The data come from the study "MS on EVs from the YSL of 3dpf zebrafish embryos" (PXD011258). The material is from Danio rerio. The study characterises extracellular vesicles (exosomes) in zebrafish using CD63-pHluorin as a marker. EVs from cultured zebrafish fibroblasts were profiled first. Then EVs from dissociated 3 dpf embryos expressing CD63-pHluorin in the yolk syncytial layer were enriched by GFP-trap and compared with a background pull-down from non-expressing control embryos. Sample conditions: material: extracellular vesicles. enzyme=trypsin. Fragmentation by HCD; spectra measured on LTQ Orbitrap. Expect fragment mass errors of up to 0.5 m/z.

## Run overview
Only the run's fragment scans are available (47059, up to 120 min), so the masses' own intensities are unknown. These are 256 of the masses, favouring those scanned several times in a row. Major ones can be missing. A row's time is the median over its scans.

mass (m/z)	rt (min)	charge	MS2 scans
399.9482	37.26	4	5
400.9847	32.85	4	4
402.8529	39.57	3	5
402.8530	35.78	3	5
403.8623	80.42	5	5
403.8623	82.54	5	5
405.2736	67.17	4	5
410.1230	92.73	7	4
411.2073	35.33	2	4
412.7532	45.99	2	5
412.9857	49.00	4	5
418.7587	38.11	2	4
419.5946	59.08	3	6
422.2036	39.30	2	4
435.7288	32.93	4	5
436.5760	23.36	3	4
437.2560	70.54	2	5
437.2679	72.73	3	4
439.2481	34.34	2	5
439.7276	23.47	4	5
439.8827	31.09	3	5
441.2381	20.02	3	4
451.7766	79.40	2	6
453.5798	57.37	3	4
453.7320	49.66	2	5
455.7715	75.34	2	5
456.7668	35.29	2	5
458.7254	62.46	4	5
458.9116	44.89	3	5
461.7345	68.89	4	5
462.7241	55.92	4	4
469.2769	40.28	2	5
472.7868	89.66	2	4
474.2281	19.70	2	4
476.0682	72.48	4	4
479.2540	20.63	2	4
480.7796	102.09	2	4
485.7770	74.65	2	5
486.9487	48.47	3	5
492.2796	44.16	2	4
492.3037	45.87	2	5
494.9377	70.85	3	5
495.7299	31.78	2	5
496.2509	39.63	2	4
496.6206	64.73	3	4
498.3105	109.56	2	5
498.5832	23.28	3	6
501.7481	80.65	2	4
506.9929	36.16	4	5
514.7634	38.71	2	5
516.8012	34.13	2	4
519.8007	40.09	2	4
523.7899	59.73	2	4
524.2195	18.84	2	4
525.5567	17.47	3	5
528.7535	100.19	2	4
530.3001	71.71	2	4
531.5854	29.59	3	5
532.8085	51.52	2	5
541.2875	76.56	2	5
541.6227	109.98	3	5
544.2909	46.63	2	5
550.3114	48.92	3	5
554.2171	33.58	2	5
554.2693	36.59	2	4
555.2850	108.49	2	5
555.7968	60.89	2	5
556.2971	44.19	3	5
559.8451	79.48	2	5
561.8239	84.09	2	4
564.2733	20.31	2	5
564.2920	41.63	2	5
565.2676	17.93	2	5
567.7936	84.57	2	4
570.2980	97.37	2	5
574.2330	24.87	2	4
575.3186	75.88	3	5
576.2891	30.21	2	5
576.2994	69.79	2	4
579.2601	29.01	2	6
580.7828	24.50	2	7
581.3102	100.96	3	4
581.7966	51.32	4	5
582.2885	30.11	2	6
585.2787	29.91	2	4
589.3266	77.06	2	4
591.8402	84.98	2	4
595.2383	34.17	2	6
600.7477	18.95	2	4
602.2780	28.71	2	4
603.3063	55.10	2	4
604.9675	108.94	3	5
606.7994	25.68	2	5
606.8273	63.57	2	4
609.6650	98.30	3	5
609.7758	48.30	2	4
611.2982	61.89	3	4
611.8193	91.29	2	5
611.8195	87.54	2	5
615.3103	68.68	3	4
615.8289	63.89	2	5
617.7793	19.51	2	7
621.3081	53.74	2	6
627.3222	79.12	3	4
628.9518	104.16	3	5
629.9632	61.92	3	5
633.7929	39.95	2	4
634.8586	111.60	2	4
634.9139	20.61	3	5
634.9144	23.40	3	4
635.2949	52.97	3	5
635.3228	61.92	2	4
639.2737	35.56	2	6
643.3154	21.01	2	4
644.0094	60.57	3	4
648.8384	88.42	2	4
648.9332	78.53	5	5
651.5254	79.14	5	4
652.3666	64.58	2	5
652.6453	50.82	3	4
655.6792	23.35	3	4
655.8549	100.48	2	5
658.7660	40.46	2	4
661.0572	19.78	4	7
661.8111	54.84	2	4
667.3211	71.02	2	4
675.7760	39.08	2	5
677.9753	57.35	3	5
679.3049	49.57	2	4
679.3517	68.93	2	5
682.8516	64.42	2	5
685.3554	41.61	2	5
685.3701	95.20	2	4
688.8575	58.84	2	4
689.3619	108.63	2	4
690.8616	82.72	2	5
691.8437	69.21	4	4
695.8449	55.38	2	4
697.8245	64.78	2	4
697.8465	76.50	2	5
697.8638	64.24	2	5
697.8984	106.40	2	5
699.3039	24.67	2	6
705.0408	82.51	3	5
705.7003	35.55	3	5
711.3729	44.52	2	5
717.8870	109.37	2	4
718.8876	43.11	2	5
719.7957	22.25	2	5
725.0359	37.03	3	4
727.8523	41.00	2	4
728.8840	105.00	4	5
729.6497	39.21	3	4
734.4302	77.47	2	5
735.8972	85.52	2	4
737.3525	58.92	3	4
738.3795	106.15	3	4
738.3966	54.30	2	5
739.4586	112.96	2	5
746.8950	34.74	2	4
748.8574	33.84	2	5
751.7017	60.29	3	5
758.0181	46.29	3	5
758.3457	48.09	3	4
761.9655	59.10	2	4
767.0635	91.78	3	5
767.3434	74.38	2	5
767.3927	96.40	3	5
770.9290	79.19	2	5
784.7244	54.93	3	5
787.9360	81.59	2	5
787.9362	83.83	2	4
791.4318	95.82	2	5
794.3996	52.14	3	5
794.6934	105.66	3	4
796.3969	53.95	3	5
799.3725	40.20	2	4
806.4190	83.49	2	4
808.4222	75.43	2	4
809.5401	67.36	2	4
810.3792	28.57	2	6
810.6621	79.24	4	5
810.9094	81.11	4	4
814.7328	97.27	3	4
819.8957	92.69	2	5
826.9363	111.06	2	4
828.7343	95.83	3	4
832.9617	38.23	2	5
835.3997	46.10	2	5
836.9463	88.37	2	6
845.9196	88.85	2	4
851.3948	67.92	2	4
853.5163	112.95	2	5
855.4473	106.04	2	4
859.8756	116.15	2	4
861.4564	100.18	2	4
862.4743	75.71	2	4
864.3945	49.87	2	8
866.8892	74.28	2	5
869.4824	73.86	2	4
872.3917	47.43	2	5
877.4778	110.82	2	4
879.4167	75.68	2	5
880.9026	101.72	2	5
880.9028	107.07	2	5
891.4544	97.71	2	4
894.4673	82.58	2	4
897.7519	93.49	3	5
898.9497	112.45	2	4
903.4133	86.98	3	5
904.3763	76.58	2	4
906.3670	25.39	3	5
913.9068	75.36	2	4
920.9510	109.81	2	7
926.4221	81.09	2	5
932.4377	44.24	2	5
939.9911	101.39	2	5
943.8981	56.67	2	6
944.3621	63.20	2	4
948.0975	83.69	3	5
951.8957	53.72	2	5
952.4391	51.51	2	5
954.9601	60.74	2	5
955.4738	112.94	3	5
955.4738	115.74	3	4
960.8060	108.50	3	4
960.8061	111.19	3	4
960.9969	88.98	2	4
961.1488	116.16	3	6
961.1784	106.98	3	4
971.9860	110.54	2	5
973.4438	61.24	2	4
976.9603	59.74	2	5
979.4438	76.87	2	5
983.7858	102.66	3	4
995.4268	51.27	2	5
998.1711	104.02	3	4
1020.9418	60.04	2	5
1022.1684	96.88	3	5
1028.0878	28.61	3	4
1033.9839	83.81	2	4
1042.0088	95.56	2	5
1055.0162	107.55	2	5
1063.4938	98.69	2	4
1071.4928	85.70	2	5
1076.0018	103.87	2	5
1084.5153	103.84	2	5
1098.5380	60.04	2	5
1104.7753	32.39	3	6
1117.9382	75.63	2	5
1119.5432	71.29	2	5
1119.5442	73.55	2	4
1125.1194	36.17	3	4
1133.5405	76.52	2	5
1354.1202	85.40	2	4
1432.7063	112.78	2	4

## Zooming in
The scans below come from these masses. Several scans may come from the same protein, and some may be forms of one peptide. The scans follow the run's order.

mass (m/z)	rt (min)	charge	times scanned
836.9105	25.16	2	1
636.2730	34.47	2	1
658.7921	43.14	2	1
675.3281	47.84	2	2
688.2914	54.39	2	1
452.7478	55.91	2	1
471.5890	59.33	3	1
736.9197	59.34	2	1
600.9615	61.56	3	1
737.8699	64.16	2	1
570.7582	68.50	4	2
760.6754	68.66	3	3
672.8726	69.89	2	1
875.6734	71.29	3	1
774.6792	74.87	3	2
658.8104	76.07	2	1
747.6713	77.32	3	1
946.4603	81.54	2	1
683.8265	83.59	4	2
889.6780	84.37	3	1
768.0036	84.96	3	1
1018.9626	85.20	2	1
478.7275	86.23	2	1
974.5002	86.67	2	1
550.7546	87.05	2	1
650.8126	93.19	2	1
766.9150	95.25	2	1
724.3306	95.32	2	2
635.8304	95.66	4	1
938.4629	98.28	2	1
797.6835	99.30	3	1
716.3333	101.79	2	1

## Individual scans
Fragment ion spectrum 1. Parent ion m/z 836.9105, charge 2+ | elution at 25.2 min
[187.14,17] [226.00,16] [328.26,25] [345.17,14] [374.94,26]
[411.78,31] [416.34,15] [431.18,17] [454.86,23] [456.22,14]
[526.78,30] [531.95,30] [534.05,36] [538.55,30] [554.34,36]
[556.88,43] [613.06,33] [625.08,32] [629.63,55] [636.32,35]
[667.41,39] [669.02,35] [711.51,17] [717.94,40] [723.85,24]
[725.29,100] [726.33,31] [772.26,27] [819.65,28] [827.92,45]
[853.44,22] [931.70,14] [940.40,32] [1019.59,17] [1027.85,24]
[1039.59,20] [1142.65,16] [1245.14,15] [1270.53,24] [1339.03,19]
Marked peaks: y3 (345.17) | y4 (416.34) | y7 (725.29) | y8 (853.44) | y9 (940.40) | y12 (1270.53) | y12(2+) (636.32) | precursor-18(2+) (827.92) | y7 13C (726.33)
Call: DTSVENSSKPPDAVAR
Certainty: very strong
Alternative assignments: none

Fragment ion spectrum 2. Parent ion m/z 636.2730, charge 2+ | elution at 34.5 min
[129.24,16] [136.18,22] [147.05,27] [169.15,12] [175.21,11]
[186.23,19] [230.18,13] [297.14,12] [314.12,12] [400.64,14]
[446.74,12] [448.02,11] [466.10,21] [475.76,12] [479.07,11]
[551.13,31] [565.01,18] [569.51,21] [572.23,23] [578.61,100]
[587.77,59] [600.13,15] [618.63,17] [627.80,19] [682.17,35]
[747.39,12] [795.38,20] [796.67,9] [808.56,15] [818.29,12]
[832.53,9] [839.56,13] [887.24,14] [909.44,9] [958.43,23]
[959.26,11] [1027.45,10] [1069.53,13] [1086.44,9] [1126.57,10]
Marked peaks: y1 (147.05) | y4 (551.13) | y5 (682.17) | y6 (795.38) | y7 (958.43) | y8 (1086.44) | b2 (186.23) | b3 (314.12) | b2-17 (169.15) | b3-17 (297.14) | b5-18 (572.23) | Imm-Y (136.18) | y7 13C (959.26)
Call: GQQYIMEC[+57.0215]DK
Certainty: very strong
Alternative assignments: none

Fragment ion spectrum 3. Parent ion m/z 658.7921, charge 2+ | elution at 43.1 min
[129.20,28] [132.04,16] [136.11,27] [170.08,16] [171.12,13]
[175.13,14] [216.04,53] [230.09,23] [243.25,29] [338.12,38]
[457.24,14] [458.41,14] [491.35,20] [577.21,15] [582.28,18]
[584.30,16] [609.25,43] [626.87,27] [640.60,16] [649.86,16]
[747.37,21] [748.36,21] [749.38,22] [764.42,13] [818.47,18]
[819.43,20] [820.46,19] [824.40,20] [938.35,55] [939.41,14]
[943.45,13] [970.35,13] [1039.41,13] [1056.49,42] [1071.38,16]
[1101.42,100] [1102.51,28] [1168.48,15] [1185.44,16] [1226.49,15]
Marked peaks: y1 (132.04) | y6 (824.40) | y7 (938.35) | y8 (1101.42) | b2 (216.04) | b6 (764.42) | b8 (1056.49) | b9 (1185.44) | b8-17 (1039.41) | b9-17 (1168.48) | precursor-18(2+) (649.86) | Imm-Y (136.11) | y7 13C (939.41) | y8 13C (1102.51)
Call: TNYNDRYEEI
Certainty: very strong
Alternative assignments: none

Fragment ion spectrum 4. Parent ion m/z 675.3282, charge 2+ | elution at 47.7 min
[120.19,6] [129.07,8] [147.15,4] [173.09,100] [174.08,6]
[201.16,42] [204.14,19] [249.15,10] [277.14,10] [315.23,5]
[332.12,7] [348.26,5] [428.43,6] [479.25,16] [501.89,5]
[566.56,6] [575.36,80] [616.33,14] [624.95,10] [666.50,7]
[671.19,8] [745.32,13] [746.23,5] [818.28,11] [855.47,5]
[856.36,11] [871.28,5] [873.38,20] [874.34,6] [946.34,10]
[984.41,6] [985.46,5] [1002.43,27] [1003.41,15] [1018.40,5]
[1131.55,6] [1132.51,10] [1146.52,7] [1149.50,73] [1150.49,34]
Marked peaks: y1 (147.15) | y2 (204.14) | y3 (332.12) | y4 (479.25) | y5 (616.33) | y6 (745.32) | y7 (873.38) | y8 (1002.43) | y8(2+) (501.89) | y9 (1149.50) | y9(2+) (575.36) | y10(2+) (624.95) | b2 (201.16) | b3 (348.26) | b7 (871.28) | b8 (1018.40) | b9 (1146.52) | y1-18 (129.07) | y3-17 (315.23) | y7-18 (855.47) | y7-17 (856.36) | y8-18 (984.41) | y9-18 (1131.55) | y9-17 (1132.51) | a2 (173.09) | precursor-18(2+) (666.50) | Imm-F (120.19) | y6 13C (746.23) | y7 13C (874.34) | y8 13C (1003.41) | y9 13C (1150.49)
Call: TVFEQEHFQGK
Certainty: very strong
Alternative assignments: none

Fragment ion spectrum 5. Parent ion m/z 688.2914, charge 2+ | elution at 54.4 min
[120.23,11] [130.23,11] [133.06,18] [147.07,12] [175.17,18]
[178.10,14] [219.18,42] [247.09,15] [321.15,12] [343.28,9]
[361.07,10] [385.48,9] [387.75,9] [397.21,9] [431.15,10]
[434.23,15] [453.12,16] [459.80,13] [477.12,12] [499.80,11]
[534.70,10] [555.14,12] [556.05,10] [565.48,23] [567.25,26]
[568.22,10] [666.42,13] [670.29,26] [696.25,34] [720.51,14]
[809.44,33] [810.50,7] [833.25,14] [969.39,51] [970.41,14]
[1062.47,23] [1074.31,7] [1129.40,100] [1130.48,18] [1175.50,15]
Marked peaks: y1 (175.17) | y3 (453.12) | y5 (696.25) | y6 (809.44) | y7 (969.39) | y8 (1129.40) | y8(2+) (565.48) | b2 (247.09) | a2 (219.18) | y4 or b4 (567.25) | y6 13C (810.50) | y7 13C (970.41) | y8 13C (1130.48)
Call: FVC[+57.0215]C[+57.0215]IENYDR
Certainty: very strong
Alternative assignments: none

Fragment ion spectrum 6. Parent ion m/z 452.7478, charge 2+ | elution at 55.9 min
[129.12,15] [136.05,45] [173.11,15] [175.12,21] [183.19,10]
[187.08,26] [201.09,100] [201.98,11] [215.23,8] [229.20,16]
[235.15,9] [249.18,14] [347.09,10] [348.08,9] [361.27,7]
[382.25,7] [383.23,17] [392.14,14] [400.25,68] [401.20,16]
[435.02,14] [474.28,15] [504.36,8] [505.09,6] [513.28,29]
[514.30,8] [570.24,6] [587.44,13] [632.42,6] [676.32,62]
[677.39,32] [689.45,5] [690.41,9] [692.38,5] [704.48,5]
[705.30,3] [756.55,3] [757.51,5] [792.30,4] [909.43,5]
Marked peaks: y1 (175.12) | y4 (400.25) | y5 (513.28) | y6 (676.32) | b2 (229.20) | b3 (392.14) | y4-18 (382.25) | y4-17 (383.23) | a2 (201.09) | Imm-Y (136.05) | y4 13C (401.20) | y5 13C (514.30) | y6 13C (677.39)
Call: DIYLPAGR
Certainty: moderate
Alternative assignments: none

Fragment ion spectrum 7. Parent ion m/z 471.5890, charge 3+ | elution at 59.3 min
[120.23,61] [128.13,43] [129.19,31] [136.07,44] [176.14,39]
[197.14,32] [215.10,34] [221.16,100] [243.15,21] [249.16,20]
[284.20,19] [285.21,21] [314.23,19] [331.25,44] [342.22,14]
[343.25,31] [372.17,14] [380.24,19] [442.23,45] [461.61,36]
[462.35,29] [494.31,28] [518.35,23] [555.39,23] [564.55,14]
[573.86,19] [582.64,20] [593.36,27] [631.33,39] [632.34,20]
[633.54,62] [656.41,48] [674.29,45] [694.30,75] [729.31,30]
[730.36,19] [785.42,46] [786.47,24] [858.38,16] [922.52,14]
Marked peaks: y3 (343.25) | y4 (442.23) | y5 (555.39) | y6 (656.41) | y7 (785.42) | y8 (922.52) | y8(2+) (461.61) | y9(2+) (518.35) | y10(2+) (582.64) | y11(2+) (633.54) | b2 (249.16) | b7 (858.38) | y10-18(2+) (573.86) | a2 (221.16) | Imm-F (120.23) | y7 13C (786.47)
Call: FTELHETLVAPR
Certainty: very strong
Alternative assignments: none

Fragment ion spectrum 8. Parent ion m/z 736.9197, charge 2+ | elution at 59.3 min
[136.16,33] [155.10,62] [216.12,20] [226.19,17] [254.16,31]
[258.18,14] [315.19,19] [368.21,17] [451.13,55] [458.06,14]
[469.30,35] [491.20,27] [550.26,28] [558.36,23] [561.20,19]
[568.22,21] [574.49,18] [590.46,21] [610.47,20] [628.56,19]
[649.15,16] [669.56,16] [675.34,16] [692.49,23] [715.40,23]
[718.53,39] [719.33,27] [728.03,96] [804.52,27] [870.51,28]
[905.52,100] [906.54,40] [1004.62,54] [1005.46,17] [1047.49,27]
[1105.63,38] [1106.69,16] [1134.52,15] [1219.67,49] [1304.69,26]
Marked peaks: y4 (491.20) | y5 (590.46) | y7 (804.52) | y8 (905.52) | y9 (1004.62) | y10 (1105.63) | y11 (1219.67) | y11(2+) (610.47) | b2 (155.10) | b3 (254.16) | b4 (368.21) | b5 (469.30) | b6 (568.22) | y2-17 (258.18) | b6-18 (550.26) | a3 (226.19) | precursor-18(2+) (728.03) | y8 13C (906.54) | y9 13C (1005.46) | y10 13C (1106.69)
Call: [+26.0157]-AGVNTVTTLVESKK
Certainty: strong
Alternative assignments: none

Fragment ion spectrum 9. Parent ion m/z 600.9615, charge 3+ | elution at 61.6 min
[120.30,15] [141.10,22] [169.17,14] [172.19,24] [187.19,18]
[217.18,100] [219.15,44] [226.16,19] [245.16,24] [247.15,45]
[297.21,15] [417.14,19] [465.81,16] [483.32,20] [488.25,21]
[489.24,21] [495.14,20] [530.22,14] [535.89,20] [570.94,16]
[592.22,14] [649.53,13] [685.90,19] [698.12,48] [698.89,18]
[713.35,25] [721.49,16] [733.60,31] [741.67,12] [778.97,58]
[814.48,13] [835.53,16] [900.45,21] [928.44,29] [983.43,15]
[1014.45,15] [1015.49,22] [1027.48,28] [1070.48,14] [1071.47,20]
Marked peaks: y4 (488.25) | y6 (713.35) | y7 (814.48) | y8 (928.44) | y9 (1027.48) | y10(2+) (570.94) | y12(2+) (685.90) | y13(2+) (721.49) | y14(2+) (778.97) | y15(2+) (835.53) | b2 (245.16) | b10-18 (1070.48) | b10-17 (1071.47) | b10-18(2+) (535.89) | a2 (217.18)
Call: MLDADDIVNTPKPDEK
Certainty: very strong
Alternative assignments: none

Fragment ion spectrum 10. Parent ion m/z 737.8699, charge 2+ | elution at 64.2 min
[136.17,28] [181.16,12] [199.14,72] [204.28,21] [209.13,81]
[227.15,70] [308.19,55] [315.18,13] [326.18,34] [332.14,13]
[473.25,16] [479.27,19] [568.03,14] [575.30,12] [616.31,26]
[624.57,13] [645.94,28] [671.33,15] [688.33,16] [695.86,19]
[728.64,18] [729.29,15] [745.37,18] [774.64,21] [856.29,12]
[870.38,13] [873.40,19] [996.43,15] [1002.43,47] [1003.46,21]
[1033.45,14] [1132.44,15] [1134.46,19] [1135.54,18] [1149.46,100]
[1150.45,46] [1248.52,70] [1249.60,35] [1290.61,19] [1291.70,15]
Relative to scan 4, this peptide measures about 125.08 Da heavier. Recurring here: scan 4's y3, y4, y5, y6, y7, y8, y9 and y9(2+). Moved by the same mass: that scan's b2 to 326.18 (b3 here), b3 to 473.25 (b4 here), b7 to 996.43 (b8 here).
Marked peaks: y2 (204.28) | y3 (332.14) | y4 (479.27) | y5 (616.31) | y6 (745.37) | y7 (873.40) | y8 (1002.43) | y9 (1149.46) | y9(2+) (575.30) | y10 (1248.52) | b2 (227.15) | b3 (326.18) | b4 (473.25) | b8 (996.43) | y3-17 (315.18) | y7-17 (856.29) | y9-17 (1132.44) | b2-18 (209.13) | b3-18 (308.19) | a2 (199.14) | y8 13C (1003.46) | y9 13C (1150.45) | y10 13C (1249.60)
Call: [+26.0157]-VTVFEQEHFQGK
Certainty: moderate
Alternative assignments: none

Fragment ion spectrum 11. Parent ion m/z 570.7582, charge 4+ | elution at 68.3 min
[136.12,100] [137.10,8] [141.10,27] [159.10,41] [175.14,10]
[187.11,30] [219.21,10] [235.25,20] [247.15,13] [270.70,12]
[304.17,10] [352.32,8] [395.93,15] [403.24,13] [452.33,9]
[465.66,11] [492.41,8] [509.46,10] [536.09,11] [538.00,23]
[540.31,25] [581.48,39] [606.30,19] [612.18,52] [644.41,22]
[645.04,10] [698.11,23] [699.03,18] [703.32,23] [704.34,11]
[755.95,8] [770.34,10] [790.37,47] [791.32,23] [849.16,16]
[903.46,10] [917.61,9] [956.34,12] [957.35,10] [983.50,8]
Marked peaks: y1 (175.14) | y2 (304.17) | y3 (403.24) | y4 (540.31) | y4(2+) (270.70) | y5 (703.32) | y5(2+) (352.32) | y6 (790.37) | y6(2+) (395.93) | y7 (903.46) | y7(2+) (452.33) | y8(2+) (509.46) | y9(2+) (538.00) | y10(2+) (581.48) | y13(2+) (755.95) | y14(2+) (849.16) | y15(2+) (917.61) | y15(3+) (612.18) | y16(3+) (644.41) | b2 (187.11) | b6 (770.34) | b8 (956.34) | Imm-Y (136.12) | Imm-W (159.10) | y5 13C (704.34) | y6 13C (791.32)
Call: GEYPHWDAYSGNLSYHVER
Certainty: very strong
Alternative assignments: none

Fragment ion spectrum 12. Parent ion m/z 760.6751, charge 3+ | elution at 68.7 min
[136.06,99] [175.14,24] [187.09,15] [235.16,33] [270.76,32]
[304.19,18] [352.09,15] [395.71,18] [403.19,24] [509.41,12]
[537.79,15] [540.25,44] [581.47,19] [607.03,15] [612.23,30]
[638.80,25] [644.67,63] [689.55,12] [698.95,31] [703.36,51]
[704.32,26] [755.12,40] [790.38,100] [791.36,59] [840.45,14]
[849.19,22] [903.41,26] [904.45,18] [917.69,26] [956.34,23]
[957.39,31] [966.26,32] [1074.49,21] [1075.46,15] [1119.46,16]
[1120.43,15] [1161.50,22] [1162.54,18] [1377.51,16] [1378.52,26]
The same neutral mass as scan 11, at another charge and at about the same time. Recurring here: that scan's y7, y8(2+), y9(2+), y10(2+), y14(2+), y15(2+), y15(3+) and y16(3+).
Marked peaks: y1 (175.14) | y2 (304.19) | y3 (403.19) | y4 (540.25) | y4(2+) (270.76) | y5 (703.36) | y5(2+) (352.09) | y6 (790.38) | y6(2+) (395.71) | y7 (903.41) | y8(2+) (509.41) | y9 (1074.49) | y9(2+) (537.79) | y10 (1161.50) | y10(2+) (581.47) | y14(2+) (849.19) | y15(2+) (917.69) | y15(3+) (612.23) | y16(2+) (966.26) | y16(3+) (644.67) | b2 (187.09) | b8 (956.34) | b9 (1119.46) | b12 (1377.51) | b12(2+) or y12-18(2+) (689.55) | Imm-Y (136.06) | y5 13C (704.32) | y6 13C (791.36) | y7 13C (904.45) | y9 13C (1075.46) | y10 13C (1162.54)
Call: GEYPHWDAYSGNLSYHVER
Certainty: very strong
Alternative assignments: none

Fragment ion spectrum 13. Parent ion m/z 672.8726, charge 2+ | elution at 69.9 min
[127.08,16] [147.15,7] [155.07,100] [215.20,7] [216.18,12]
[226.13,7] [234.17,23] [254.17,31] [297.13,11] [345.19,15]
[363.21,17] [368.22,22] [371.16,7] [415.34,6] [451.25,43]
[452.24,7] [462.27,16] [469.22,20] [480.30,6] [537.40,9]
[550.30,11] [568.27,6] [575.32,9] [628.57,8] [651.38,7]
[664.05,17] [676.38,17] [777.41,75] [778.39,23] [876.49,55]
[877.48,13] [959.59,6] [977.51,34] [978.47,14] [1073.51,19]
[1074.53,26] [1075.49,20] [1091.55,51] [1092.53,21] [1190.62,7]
Against scan 8, the neutral mass is about 128.09 Da lighter. The peaks in common include scan 8's b2, b3, b4, b5 and b6. Shifted by that mass: that scan's y4 to 363.21 (y3 here), y5 to 462.27 (y4 here), y7 to 676.38 (y6 here), y8 to 777.41 (y7 here), y9 to 876.49 (y8 here).
Marked peaks: y1 (147.15) | y2 (234.17) | y3 (363.21) | y4 (462.27) | y5 (575.32) | y6 (676.38) | y7 (777.41) | y8 (876.49) | y9 (977.51) | y10 (1091.55) | y11 (1190.62) | b2 (155.07) | b3 (254.17) | b4 (368.22) | b5 (469.22) | b6 (568.27) | y2-18 (216.18) | y3-18 (345.19) | y9-18 (959.59) | y9-18(2+) (480.30) | y10-18 (1073.51) | y10-17 (1074.53) | y10-18(2+) (537.40) | b5-18 (451.25) | b6-18 (550.30) | b7-18 (651.38) | a2 (127.08) | a3 (226.13) | precursor-18(2+) (664.05) | y7 13C (778.39) | y8 13C (877.48) | y9 13C (978.47) | y10-17 13C (1075.49) | y10 13C (1092.53)
Call: [+26.0157]-AGVNTVTTLVESK
Certainty: strong
Alternative assignments: none

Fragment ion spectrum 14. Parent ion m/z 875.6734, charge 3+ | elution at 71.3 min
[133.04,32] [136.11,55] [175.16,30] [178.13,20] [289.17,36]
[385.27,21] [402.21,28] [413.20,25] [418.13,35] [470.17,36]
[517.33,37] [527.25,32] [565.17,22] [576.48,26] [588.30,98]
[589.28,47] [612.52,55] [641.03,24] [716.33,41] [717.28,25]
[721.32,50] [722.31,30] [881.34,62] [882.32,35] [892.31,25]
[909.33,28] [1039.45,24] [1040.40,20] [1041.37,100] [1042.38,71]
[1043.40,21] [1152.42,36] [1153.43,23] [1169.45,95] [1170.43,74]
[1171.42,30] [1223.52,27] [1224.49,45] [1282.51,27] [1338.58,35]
Marked peaks: y1 (175.16) | y3 (402.21) | y4 (517.33) | y6 (721.32) | y7 (881.34) | y8 (1041.37) | y9 (1169.45) | y10 (1282.51) | b2 (289.17) | b3 (418.13) | b4 (565.17) | b7 (909.33) | y3-17 (385.27) | y9-17 (1152.42) | b7-17 (892.31) | a1 (133.04) | y6 13C (722.31) | y7 13C (882.32) | y8 13C (1042.38) | y9-17 13C (1153.43) | y9 13C (1170.43)
Call: C[+57.0215]QEFTNEC[+57.0215]C[+57.0215]NIQC[+57.0215]C[+57.0215]GFDNIR
Certainty: very strong
Alternative assignments: none

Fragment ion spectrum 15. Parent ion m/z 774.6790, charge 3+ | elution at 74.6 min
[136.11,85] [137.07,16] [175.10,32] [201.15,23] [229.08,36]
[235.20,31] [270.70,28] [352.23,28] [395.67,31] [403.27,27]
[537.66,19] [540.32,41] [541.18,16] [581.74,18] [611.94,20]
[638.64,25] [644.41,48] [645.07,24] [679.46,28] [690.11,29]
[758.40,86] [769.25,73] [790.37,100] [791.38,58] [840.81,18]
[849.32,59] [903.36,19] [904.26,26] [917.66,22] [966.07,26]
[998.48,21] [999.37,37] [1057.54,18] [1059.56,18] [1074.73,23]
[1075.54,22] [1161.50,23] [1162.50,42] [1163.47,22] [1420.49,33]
Compared with scan 11, the neutral mass is about 42.01 Da heavier. The peaks in common include scan 11's y5(2+), y6, y6(2+), y7, y9(2+), y14(2+), y15(2+) and y15(3+). Shifted by that mass: scan 11's b2 to 229.08, b8 to 998.48.
Marked peaks: y1 (175.10) | y3 (403.27) | y4 (540.32) | y4(2+) (270.70) | y5(2+) (352.23) | y6 (790.37) | y6(2+) (395.67) | y7 (903.36) | y9(2+) (537.66) | y14(2+) (849.32) | y15(2+) (917.66) | y15(3+) (611.94) | y16(2+) (966.07) | b2 (229.08) | b8 (998.48) | b18(2+) (1074.73) | y9-17 (1057.54) | a2 (201.15) | y16-18(3+) or y16-17(3+) (638.64) | y16(3+) or b11-18(2+) (644.41) | b9 or y10 (1161.50) | Imm-Y (136.11) | y4 13C (541.18) | y6 13C (791.38)
Call: [+42.0106]-GEYPHWDAYSGNLSYHVER
Certainty: strong
Alternative assignments: none

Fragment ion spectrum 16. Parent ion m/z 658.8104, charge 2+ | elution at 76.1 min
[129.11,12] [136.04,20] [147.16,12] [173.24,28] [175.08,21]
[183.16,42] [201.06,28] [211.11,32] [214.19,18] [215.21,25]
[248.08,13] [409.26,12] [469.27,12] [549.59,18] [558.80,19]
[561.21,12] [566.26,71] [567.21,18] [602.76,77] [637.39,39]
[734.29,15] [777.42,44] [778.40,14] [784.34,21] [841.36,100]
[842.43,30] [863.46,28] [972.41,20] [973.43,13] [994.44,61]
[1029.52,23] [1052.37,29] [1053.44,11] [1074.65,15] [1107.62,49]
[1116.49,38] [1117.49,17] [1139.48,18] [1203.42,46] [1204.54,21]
Marked peaks: y1 (175.08) | y3 (469.27) | y4 (566.26) | y5 (637.39) | y6 (784.34) | y7 (841.36) | y8 (972.41) | y9 (1029.52) | y10 (1116.49) | y10(2+) (558.80) | y11 (1203.42) | y11(2+) (602.76) | b2 (201.06) | b2-18 (183.16) | a2 (173.24) | y4 13C (567.21) | y7 13C (842.43) | y8 13C (973.43) | y10 13C (1117.49) | y11 13C (1204.54)
Call: ISSGMGM[+15.9949]APFFR
Certainty: very strong
Alternative assignments: none

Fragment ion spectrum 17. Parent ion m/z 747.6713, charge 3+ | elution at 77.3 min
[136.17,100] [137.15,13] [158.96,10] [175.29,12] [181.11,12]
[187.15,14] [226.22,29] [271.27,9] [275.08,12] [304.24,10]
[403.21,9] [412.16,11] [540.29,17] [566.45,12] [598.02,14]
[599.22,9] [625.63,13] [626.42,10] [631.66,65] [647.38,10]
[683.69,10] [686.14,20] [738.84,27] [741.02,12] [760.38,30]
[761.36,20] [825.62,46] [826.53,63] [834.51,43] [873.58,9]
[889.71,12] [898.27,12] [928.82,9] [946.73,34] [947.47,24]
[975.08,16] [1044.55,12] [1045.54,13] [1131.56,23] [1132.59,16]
Marked peaks: y2 (304.24) | y3 (403.21) | y4 (540.29) | y6 (760.38) | y7 (873.58) | y9 (1044.55) | y10 (1131.56) | y10(2+) (566.45) | y12(2+) (683.69) | y13(2+) (741.02) | y15(2+) (898.27) | y16(2+) (946.73) | y16(3+) (631.66) | b2 (187.15) | b8 (947.47) | Imm-Y (136.17) | y10 13C (1132.59)
Call: GEYPQWDAYSGNLGYHVER
Certainty: very strong
Alternative assignments: none

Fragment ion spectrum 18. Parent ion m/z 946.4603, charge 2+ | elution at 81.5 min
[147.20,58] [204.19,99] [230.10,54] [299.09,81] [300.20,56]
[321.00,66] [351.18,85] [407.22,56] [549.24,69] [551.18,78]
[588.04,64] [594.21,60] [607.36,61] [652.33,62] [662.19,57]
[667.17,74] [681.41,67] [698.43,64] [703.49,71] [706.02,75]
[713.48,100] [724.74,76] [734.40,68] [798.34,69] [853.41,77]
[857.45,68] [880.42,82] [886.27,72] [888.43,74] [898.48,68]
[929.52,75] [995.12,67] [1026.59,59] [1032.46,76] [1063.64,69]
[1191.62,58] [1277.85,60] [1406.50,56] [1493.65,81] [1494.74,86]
Marked peaks: y1 (147.20) | y2 (204.19) | y3 (351.18) | y5 (551.18) | y6 (698.43) | y8 (898.48) | b3 (299.09) | y12(2+) or b7 (703.49)
Call: VAQTSESQYTVM[+15.9949]SLFGK
Certainty: very strong
Alternative assignments: none

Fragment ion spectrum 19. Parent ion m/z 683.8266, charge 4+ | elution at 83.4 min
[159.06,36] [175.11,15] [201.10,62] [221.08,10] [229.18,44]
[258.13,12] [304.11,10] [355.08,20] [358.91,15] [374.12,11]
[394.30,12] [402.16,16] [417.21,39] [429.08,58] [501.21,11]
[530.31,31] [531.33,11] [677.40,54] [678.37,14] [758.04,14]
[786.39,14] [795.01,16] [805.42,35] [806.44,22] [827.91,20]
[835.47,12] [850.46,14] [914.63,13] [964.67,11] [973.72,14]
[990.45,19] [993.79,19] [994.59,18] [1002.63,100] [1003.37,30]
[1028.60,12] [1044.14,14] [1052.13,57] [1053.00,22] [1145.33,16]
Marked peaks: y1 (175.11) | y2 (304.11) | y3 (417.21) | y4 (530.31) | y5 (677.40) | y6 (805.42) | y8 (990.45) | y13(2+) (827.91) | y16(2+) (1002.63) | y17(2+) (1052.13) | y18(2+) (1145.33) | y21(3+) (835.47) | b2 (229.18) | b8 (786.39) | b17(2+) (964.67) | b18(2+) (1028.60) | b4-18 (355.08) | a2 (201.10) | Imm-W (159.06) | y4 13C (531.33) | y5 13C (678.37) | y6 13C (806.44)
Call: VESGAWVGYEHHDFQGQQFILER
Certainty: very strong
Alternative assignments: none

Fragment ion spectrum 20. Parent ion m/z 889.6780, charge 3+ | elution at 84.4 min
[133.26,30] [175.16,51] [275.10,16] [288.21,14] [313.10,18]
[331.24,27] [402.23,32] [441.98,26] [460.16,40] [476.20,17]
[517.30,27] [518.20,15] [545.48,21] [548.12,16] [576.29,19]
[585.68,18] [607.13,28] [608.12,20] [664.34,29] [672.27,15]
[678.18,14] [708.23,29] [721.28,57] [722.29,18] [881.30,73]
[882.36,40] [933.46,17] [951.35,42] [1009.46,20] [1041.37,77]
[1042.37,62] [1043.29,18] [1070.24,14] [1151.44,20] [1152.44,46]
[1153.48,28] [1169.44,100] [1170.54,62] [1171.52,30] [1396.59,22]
Relative to scan 14, this peptide measures about 42.01 Da heavier. The peaks in common include scan 14's y1, y3, y4, y6, y7, y8 and y9. Shifted by that mass: scan 14's b3 to 460.16, b4 to 607.13, b7 to 951.35.
Marked peaks: y1 (175.16) | y2 (288.21) | y3 (402.23) | y4 (517.30) | y5 (664.34) | y6 (721.28) | y7 (881.30) | y8 (1041.37) | y9 (1169.44) | y9(2+) (585.68) | y11 (1396.59) | b3 (460.16) | b4 (607.13) | b5 (708.23) | b7 (951.35) | b7(2+) (476.20) | y9-18 (1151.44) | y9-17 (1152.44) | b2-18 (313.10) | y6 13C (722.29) | y7 13C (882.36) | y8 13C (1042.37) | y9-17 13C (1153.48) | y9 13C (1170.54)
Call: [+42.0106]-C[+57.0215]QEFTNEC[+57.0215]C[+57.0215]NIQC[+57.0215]C[+57.0215]GFDNIR
Certainty: strong
Alternative assignments: none

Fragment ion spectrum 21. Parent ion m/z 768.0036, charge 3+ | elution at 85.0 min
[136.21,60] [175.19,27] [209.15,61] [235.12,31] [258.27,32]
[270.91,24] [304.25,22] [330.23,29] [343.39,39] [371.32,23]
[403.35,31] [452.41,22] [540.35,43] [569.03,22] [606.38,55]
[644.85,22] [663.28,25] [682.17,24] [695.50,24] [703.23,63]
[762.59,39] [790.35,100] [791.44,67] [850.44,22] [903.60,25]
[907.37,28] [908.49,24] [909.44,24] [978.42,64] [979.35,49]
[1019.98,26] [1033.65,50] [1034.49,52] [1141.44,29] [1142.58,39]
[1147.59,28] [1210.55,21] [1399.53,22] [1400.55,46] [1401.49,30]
Relative to scan 11, the neutral mass is about 21.99 Da heavier. The peaks in common include that scan's y2, y3, y4, y4(2+), y5, y6, y7 and y7(2+). Shifted by that mass: scan 11's b2 to 209.15, b8 to 978.42.
Marked peaks: y1 (175.19) | y2 (304.25) | y3 (403.35) | y4 (540.35) | y4(2+) (270.91) | y5 (703.23) | y6 (790.35) | y7 (903.60) | y7(2+) (452.41) | y11(2+) (663.28) | b2 (209.15) | b4(2+) (235.12) | b7 (907.37) | b8 (978.42) | b9 (1141.44) | b12 (1399.53) | b10-18 (1210.55) | Imm-Y (136.21) | b8 13C (979.35)
Call: GEYPHWDAYSGNLSYHVER with a sodium ion in place of a proton (+21.982 Da) (unlocalised)
Certainty: strong
Alternative assignments: none

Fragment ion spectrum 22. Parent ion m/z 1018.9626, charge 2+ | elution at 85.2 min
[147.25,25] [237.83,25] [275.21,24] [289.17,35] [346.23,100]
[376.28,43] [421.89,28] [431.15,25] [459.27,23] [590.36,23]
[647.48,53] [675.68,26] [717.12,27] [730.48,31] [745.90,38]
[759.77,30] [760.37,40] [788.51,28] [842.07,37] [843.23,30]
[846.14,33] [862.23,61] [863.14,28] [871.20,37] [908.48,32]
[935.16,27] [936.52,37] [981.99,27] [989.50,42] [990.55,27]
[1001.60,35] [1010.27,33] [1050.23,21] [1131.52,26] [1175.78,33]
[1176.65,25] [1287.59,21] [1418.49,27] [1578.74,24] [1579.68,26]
Marked peaks: y1 (147.25) | y2 (275.21) | y3 (376.28) | y5 (590.36) | y6 (647.48) | y7 (760.37) | y9 (989.50) | y10 (1175.78) | y12 (1418.49) | y13 (1578.74) | b2 (289.17) | b3 (346.23) | b4 (459.27) | b7 (862.23) | b6-17 (717.12) | a4 (431.15) | precursor-18(2+) (1010.27) | b7 13C (863.14) | y9 13C (990.55) | y10 13C (1176.65) | y13 13C (1579.68)
Call: C[+57.0215]QGIC[+57.0215]DQWDNLGTLTQK
Certainty: very strong
Alternative assignments: none

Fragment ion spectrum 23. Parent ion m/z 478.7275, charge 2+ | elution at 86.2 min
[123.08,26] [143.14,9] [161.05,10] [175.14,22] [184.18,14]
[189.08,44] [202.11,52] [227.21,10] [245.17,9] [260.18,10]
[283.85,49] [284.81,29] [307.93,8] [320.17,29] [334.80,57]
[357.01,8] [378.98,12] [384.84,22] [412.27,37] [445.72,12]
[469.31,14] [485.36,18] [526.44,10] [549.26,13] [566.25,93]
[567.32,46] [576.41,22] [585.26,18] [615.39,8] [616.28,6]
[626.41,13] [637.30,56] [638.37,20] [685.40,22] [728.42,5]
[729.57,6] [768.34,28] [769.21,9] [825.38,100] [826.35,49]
Compared with scan 16, this peptide measures about 360.17 Da lighter. Recurring here: that scan's y1, y3, y4 and y5.
Marked peaks: y1 (175.14) | y3 (469.31) | y4 (566.25) | y4(2+) (283.85) | y5 (637.30) | y6 (768.34) | y6(2+) (384.84) | y7 (825.38) | b2 (189.08) | b3 (320.17) | y4-17 (549.26) | a2 (161.05) | y4 13C (567.32) | y5 13C (638.37) | y6 13C (769.21) | y7 13C (826.35)
Call: MGMAPFFR
Certainty: very strong
Alternative assignments: none

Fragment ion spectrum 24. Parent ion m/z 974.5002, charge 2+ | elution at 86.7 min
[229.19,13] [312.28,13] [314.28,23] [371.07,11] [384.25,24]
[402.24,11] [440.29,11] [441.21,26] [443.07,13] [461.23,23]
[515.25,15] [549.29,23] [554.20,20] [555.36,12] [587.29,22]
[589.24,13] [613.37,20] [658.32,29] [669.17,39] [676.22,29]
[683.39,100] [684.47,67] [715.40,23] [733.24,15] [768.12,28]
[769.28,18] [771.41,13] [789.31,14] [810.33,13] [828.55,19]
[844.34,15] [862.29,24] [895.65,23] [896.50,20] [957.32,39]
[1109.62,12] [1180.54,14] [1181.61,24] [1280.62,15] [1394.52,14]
Marked peaks: y6 (683.39) | y8 (895.65) | y10 (1109.62) | y11 (1180.54) | y13 (1394.52) | b3 (312.28) | b4 (441.21) | b5 (554.20) | b6 (669.17) | b7 (768.12) | y2-17 (229.19) | b7 13C (769.28)
Call: [-17.0265]-QTVELDVADVPDPPKDVK
Certainty: strong
Alternative assignments: none

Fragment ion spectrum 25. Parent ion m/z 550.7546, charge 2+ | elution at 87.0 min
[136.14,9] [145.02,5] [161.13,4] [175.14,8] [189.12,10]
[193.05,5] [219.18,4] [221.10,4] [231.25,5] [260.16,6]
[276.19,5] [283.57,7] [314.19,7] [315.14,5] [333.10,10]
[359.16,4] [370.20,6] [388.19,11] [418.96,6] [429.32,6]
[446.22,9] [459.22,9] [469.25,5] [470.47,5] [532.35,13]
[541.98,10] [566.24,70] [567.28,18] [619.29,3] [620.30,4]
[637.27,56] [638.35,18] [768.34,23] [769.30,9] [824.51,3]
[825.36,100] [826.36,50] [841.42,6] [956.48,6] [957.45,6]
Compared with scan 23, this peptide measures about 144.05 Da heavier. The peaks in common include scan 23's y1, y3, y4, y5, y6 and y7. Moved by the same mass: scan 23's b2 to 333.10 (b4 here).
Marked peaks: y1 (175.14) | y3 (469.25) | y4 (566.24) | y5 (637.27) | y6 (768.34) | y7 (825.36) | y8 (956.48) | b2 (145.02) | b3 (276.19) | b4 (333.10) | y5-18 (619.29) | y5-17 (620.30) | b5-18 (446.22) | precursor-18(2+) (541.98) | y4 13C (567.28) | y5 13C (638.35) | y6 13C (769.30) | y7 13C (826.36)
Call: SGMGMAPFFR
Certainty: very strong
Alternative assignments: none

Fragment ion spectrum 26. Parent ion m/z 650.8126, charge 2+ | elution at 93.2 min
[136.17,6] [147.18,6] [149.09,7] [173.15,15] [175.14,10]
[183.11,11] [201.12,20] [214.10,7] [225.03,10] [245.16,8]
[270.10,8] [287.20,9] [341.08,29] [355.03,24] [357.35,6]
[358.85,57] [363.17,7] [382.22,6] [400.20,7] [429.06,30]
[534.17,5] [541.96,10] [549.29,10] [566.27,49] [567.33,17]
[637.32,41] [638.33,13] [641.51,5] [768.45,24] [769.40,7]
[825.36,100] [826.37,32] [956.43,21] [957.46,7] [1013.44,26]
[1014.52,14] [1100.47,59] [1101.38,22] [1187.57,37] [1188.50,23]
Relative to scan 16, the neutral mass is about 16.00 Da lighter. The peaks in common include scan 16's b2, y1, y4 and y5. Moved by the same mass: scan 16's y6 to 768.45, y7 to 825.36, y8 to 956.43, y9 to 1013.44, y10 to 1100.47.
Marked peaks: y1 (175.14) | y4 (566.27) | y5 (637.32) | y6 (768.45) | y7 (825.36) | y8 (956.43) | y9 (1013.44) | y10 (1100.47) | y11 (1187.57) | b2 (201.12) | y4-17 (549.29) | y10-18(2+) (541.96) | b2-18 (183.11) | b3-18 (270.10) | a2 (173.15) | y4 13C (567.33) | y5 13C (638.33) | y6 13C (769.40) | y7 13C (826.37) | y8 13C (957.46) | y9 13C (1014.52) | y10 13C (1101.38) | y11 13C (1188.50)
Call: ISSGMGMAPFFR
Certainty: very strong
Alternative assignments: none

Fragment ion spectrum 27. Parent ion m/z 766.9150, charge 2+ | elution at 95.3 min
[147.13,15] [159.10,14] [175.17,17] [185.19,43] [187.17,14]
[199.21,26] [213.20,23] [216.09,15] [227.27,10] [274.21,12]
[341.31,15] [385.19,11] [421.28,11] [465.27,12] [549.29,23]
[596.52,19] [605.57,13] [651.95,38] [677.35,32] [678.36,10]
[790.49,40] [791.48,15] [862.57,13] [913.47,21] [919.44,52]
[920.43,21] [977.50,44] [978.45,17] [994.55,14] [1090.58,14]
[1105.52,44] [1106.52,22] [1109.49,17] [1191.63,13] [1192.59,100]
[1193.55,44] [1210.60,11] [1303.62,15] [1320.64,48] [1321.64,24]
Marked peaks: y1 (175.17) | y2 (274.21) | y3 (421.28) | y4 (549.29) | y5 (677.35) | y6 (790.49) | y7 (919.44) | y8 (1105.52) | y9 (1192.59) | y10 (1320.64) | b2 (213.20) | b3 (341.31) | y10-17 (1303.62) | y10-18(2+) (651.95) | a2 (185.19) | Imm-W (159.10) | y5 13C (678.36) | y6 13C (791.48) | y7 13C (920.43) | y8 13C (1106.52) | y9 13C (1193.55) | y10 13C (1321.64)
Call: IVQSWELQQFVR
Certainty: very strong
Alternative assignments: none

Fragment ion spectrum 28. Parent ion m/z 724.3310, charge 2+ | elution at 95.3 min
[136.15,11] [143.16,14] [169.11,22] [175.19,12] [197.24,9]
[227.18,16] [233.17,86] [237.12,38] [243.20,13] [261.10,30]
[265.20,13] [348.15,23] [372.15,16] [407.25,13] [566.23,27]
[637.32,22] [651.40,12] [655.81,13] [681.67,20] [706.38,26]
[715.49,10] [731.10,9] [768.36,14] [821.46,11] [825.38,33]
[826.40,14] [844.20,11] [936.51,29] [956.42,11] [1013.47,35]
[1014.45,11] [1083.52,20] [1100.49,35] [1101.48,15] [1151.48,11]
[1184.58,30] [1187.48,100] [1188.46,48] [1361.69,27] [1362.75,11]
Compared with scan 16, the neutral mass is about 131.04 Da heavier. Shared peaks include scan 16's y1, y4 and y5.
Marked peaks: y1 (175.19) | y4 (566.23) | y5 (637.32) | y6 (768.36) | y7 (825.38) | y8 (956.42) | y9 (1013.47) | y10 (1100.49) | y11 (1187.48) | b2 (261.10) | b3 (348.15) | y10-17 (1083.52) | b2-18 (243.20) | a2 (233.17) | a4 (407.25) | precursor-18(2+) (715.49) | y7 13C (826.40) | y9 13C (1014.45) | y10 13C (1101.48) | y11 13C (1188.46)
Call: M[+15.9949]ISSGMGMAPFFR
Certainty: very strong
Alternative assignments: none

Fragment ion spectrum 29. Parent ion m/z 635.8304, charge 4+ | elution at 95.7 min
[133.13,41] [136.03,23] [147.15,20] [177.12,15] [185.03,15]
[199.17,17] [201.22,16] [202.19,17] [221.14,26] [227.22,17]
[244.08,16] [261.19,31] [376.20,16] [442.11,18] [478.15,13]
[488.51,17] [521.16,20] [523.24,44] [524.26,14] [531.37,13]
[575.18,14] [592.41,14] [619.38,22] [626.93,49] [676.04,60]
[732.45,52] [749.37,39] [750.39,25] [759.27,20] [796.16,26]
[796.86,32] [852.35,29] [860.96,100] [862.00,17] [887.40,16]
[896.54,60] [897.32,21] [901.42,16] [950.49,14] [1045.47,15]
Marked peaks: y1 (147.15) | y2 (261.19) | y3 (376.20) | y4 (523.24) | y6 (749.37) | b2 (202.19) | b12(2+) (676.04) | b13(2+) (732.45) | b14(2+) (796.86) | b14(3+) (531.37) | b15(2+) (860.96) | b16(2+) (896.54) | y2-17 (244.08) | b2-17 (185.03) | b11(2+) or y5-17 (619.38) | y4 13C (524.26)
Call: SNIDKLEGDHQLIQEALIFDNK
Certainty: very strong
Alternative assignments: none

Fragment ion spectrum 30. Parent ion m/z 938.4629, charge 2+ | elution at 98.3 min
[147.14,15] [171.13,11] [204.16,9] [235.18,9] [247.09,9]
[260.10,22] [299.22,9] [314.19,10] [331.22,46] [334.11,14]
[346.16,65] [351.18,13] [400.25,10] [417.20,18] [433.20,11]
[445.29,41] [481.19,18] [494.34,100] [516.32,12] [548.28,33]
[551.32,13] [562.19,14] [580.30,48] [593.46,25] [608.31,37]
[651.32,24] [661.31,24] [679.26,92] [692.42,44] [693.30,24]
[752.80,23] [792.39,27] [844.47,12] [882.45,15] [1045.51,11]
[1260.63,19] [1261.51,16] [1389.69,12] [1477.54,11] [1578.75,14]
Against scan 18, this peptide measures about 15.99 Da lighter. Recurring here: scan 18's b3, y1, y2, y3 and y5. Moved by the same mass: that scan's y8 to 882.45.
Marked peaks: y1 (147.14) | y2 (204.16) | y3 (351.18) | y5 (551.32) | y8 (882.45) | y9 (1045.51) | y11 (1260.63) | y12 (1389.69) | b2 (171.13) | b3 (299.22) | b4 (400.25) | y3-17 (334.11) | y15-18(2+) (844.47) | y11 13C (1261.51)
Call: VAQTSESQYTVMSLFGK
Certainty: strong
Alternative assignments: none

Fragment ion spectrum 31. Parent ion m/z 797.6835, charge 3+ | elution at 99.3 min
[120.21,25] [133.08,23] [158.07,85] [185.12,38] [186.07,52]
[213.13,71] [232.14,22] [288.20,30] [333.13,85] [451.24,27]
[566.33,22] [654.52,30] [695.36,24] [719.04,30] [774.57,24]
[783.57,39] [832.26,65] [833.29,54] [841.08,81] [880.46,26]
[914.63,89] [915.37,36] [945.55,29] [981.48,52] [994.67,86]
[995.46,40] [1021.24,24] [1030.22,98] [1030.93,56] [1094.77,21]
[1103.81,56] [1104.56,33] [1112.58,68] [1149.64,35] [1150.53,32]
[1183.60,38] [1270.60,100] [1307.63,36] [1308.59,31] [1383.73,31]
Marked peaks: y2 (288.20) | y3 (451.24) | y4 (566.33) | y5 (695.36) | y6 (832.26) | y7 (945.55) | y9 (1149.64) | y11 (1307.63) | y11(2+) (654.52) | y12(2+) (719.04) | y13(2+) (783.57) | y14(2+) (841.08) | y15(2+) (914.63) | y16(2+) (994.67) | y17(2+) (1030.22) | y18(2+) (1103.81) | b2 (186.07) | b3 (333.13) | y13-18(2+) (774.57) | a2 (158.07) | y17-18(2+) or y17-17(2+) (1021.24) | y18-18(2+) or y18-17(2+) (1094.77) | Imm-F (120.21) | y9 13C (1150.53) | y11 13C (1308.59)
Call: NAFAC[+57.0215]FDEEGTGFIHEDYLR
Certainty: very strong
Alternative assignments: none

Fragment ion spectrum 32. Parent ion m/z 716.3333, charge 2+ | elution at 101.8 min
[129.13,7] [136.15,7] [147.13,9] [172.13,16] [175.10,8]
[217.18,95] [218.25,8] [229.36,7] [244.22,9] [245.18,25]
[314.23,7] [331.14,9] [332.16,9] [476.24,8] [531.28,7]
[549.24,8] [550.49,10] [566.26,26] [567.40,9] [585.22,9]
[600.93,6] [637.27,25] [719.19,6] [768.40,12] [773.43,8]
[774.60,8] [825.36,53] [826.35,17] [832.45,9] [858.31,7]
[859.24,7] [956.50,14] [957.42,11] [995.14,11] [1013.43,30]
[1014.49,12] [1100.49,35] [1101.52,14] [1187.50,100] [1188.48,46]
Against scan 28, this peptide measures about 16.00 Da lighter. Shared peaks include that scan's y4, y5, y6, y7, y8, y9, y10 and y11. Moved by the same mass: scan 28's b2 to 245.18, b3 to 332.16.
Marked peaks: y1 (175.10) | y4 (566.26) | y5 (637.27) | y6 (768.40) | y7 (825.36) | y8 (956.50) | y9 (1013.43) | y10 (1100.49) | y11 (1187.50) | b2 (245.18) | b3 (332.16) | b5 (476.24) | y4-17 (549.24) | y11-18(2+) (585.22) | b3-18 (314.23) | a2 (217.18) | y4 13C (567.40) | y7 13C (826.35) | y9 13C (1014.49) | y10 13C (1101.52) | y11 13C (1188.48)
Call: MISSGMGMAPFFR
Certainty: very strong
Alternative assignments: none

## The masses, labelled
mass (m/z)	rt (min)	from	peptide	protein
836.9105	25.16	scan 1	DTSVENSSKPPDAVAR	wu:fc14d01
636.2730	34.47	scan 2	GQQYIMEC[+57.0215]DK	a variant or close relative of cryba1l1
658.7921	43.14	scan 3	TNYNDRYEEI	rpl7a
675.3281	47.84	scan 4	TVFEQEHFQGK	cryba1l1
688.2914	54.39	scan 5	FVC[+57.0215]C[+57.0215]IENYDR	ttn.2
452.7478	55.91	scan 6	DIYLPAGR (uncertain)	myorg, if the peptide is right
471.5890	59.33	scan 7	FTELHETLVAPR	myorg
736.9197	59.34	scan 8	[+26.0157]-AGVNTVTTLVESKK	rpl7a
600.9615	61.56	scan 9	MLDADDIVNTPKPDEK	a variant or close relative of actn3b
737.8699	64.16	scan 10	[+26.0157]-VTVFEQEHFQGK (uncertain)	cryba1l1, if the peptide is right
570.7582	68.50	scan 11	GEYPHWDAYSGNLSYHVER	cryba1l1
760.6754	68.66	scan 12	GEYPHWDAYSGNLSYHVER	cryba1l1
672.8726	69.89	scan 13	[+26.0157]-AGVNTVTTLVESK	rpl7a
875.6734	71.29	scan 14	C[+57.0215]QEFTNEC[+57.0215]C[+57.0215]NIQC[+57.0215]C[+57.0215]GFDNIR	cryba1l1
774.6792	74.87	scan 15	[+42.0106]-GEYPHWDAYSGNLSYHVER	cryba1l1
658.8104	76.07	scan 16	ISSGMGM[+15.9949]APFFR	cryba1l1
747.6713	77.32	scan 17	GEYPQWDAYSGNLGYHVER	a variant or close relative of cryba1l1
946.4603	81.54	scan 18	VAQTSESQYTVM[+15.9949]SLFGK	ttn.2
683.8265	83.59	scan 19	VESGAWVGYEHHDFQGQQFILER	cryba1l1
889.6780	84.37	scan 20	[+42.0106]-C[+57.0215]QEFTNEC[+57.0215]C[+57.0215]NIQC[+57.0215]C[+57.0215]GFDNIR	cryba1l1
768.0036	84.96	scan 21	GEYPHWDAYSGNLSYHVER with a sodium ion in place of a proton (+21.982 Da) (unlocalised)	cryba1l1
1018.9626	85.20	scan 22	C[+57.0215]QGIC[+57.0215]DQWDNLGTLTQK	actn3b
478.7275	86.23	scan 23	MGMAPFFR	cryba1l1
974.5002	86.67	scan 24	[-17.0265]-QTVELDVADVPDPPKDVK	ttn.2
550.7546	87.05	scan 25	SGMGMAPFFR	cryba1l1
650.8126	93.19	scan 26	ISSGMGMAPFFR	cryba1l1
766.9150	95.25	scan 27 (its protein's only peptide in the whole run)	IVQSWELQQFVR	smpd2a (rests on one peptide)
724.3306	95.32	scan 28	M[+15.9949]ISSGMGMAPFFR	cryba1l1
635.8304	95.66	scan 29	SNIDKLEGDHQLIQEALIFDNK	actn3b
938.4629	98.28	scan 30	VAQTSESQYTVMSLFGK	ttn.2
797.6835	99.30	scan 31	NAFAC[+57.0215]FDEEGTGFIHEDYLR	myl12.1
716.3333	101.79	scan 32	MISSGMGMAPFFR	cryba1l1

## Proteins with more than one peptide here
- Scans 2, 4, 11, 12, 14, 15, 16, 17, 19, 20, 21, 23, 25, 26, 28 and 32: 10 peptides of Crystallin, beta A1, like 1 (cryba1l1, A0A8M1N5I8) or of its close relatives. Scan 10 may belong here too.
- Scans 3, 8 and 13: 3 peptides of 60S ribosomal protein L7a (rpl7a, Q6PBZ1). These scans cover residues 138-151 and 224-233 of its 266 residues.
- Scans 5, 18, 24 and 30: 3 peptides of Titin isoform X1 (ttn.2, A0AC58GHF7). These scans cover residues 29808-29825, 29866-29882 and 30282-30291 of its 31820 residues.
- Scans 9, 22 and 29: 3 peptides of Actinin alpha 3b (actn3b, Q8AX99) or of its close relatives.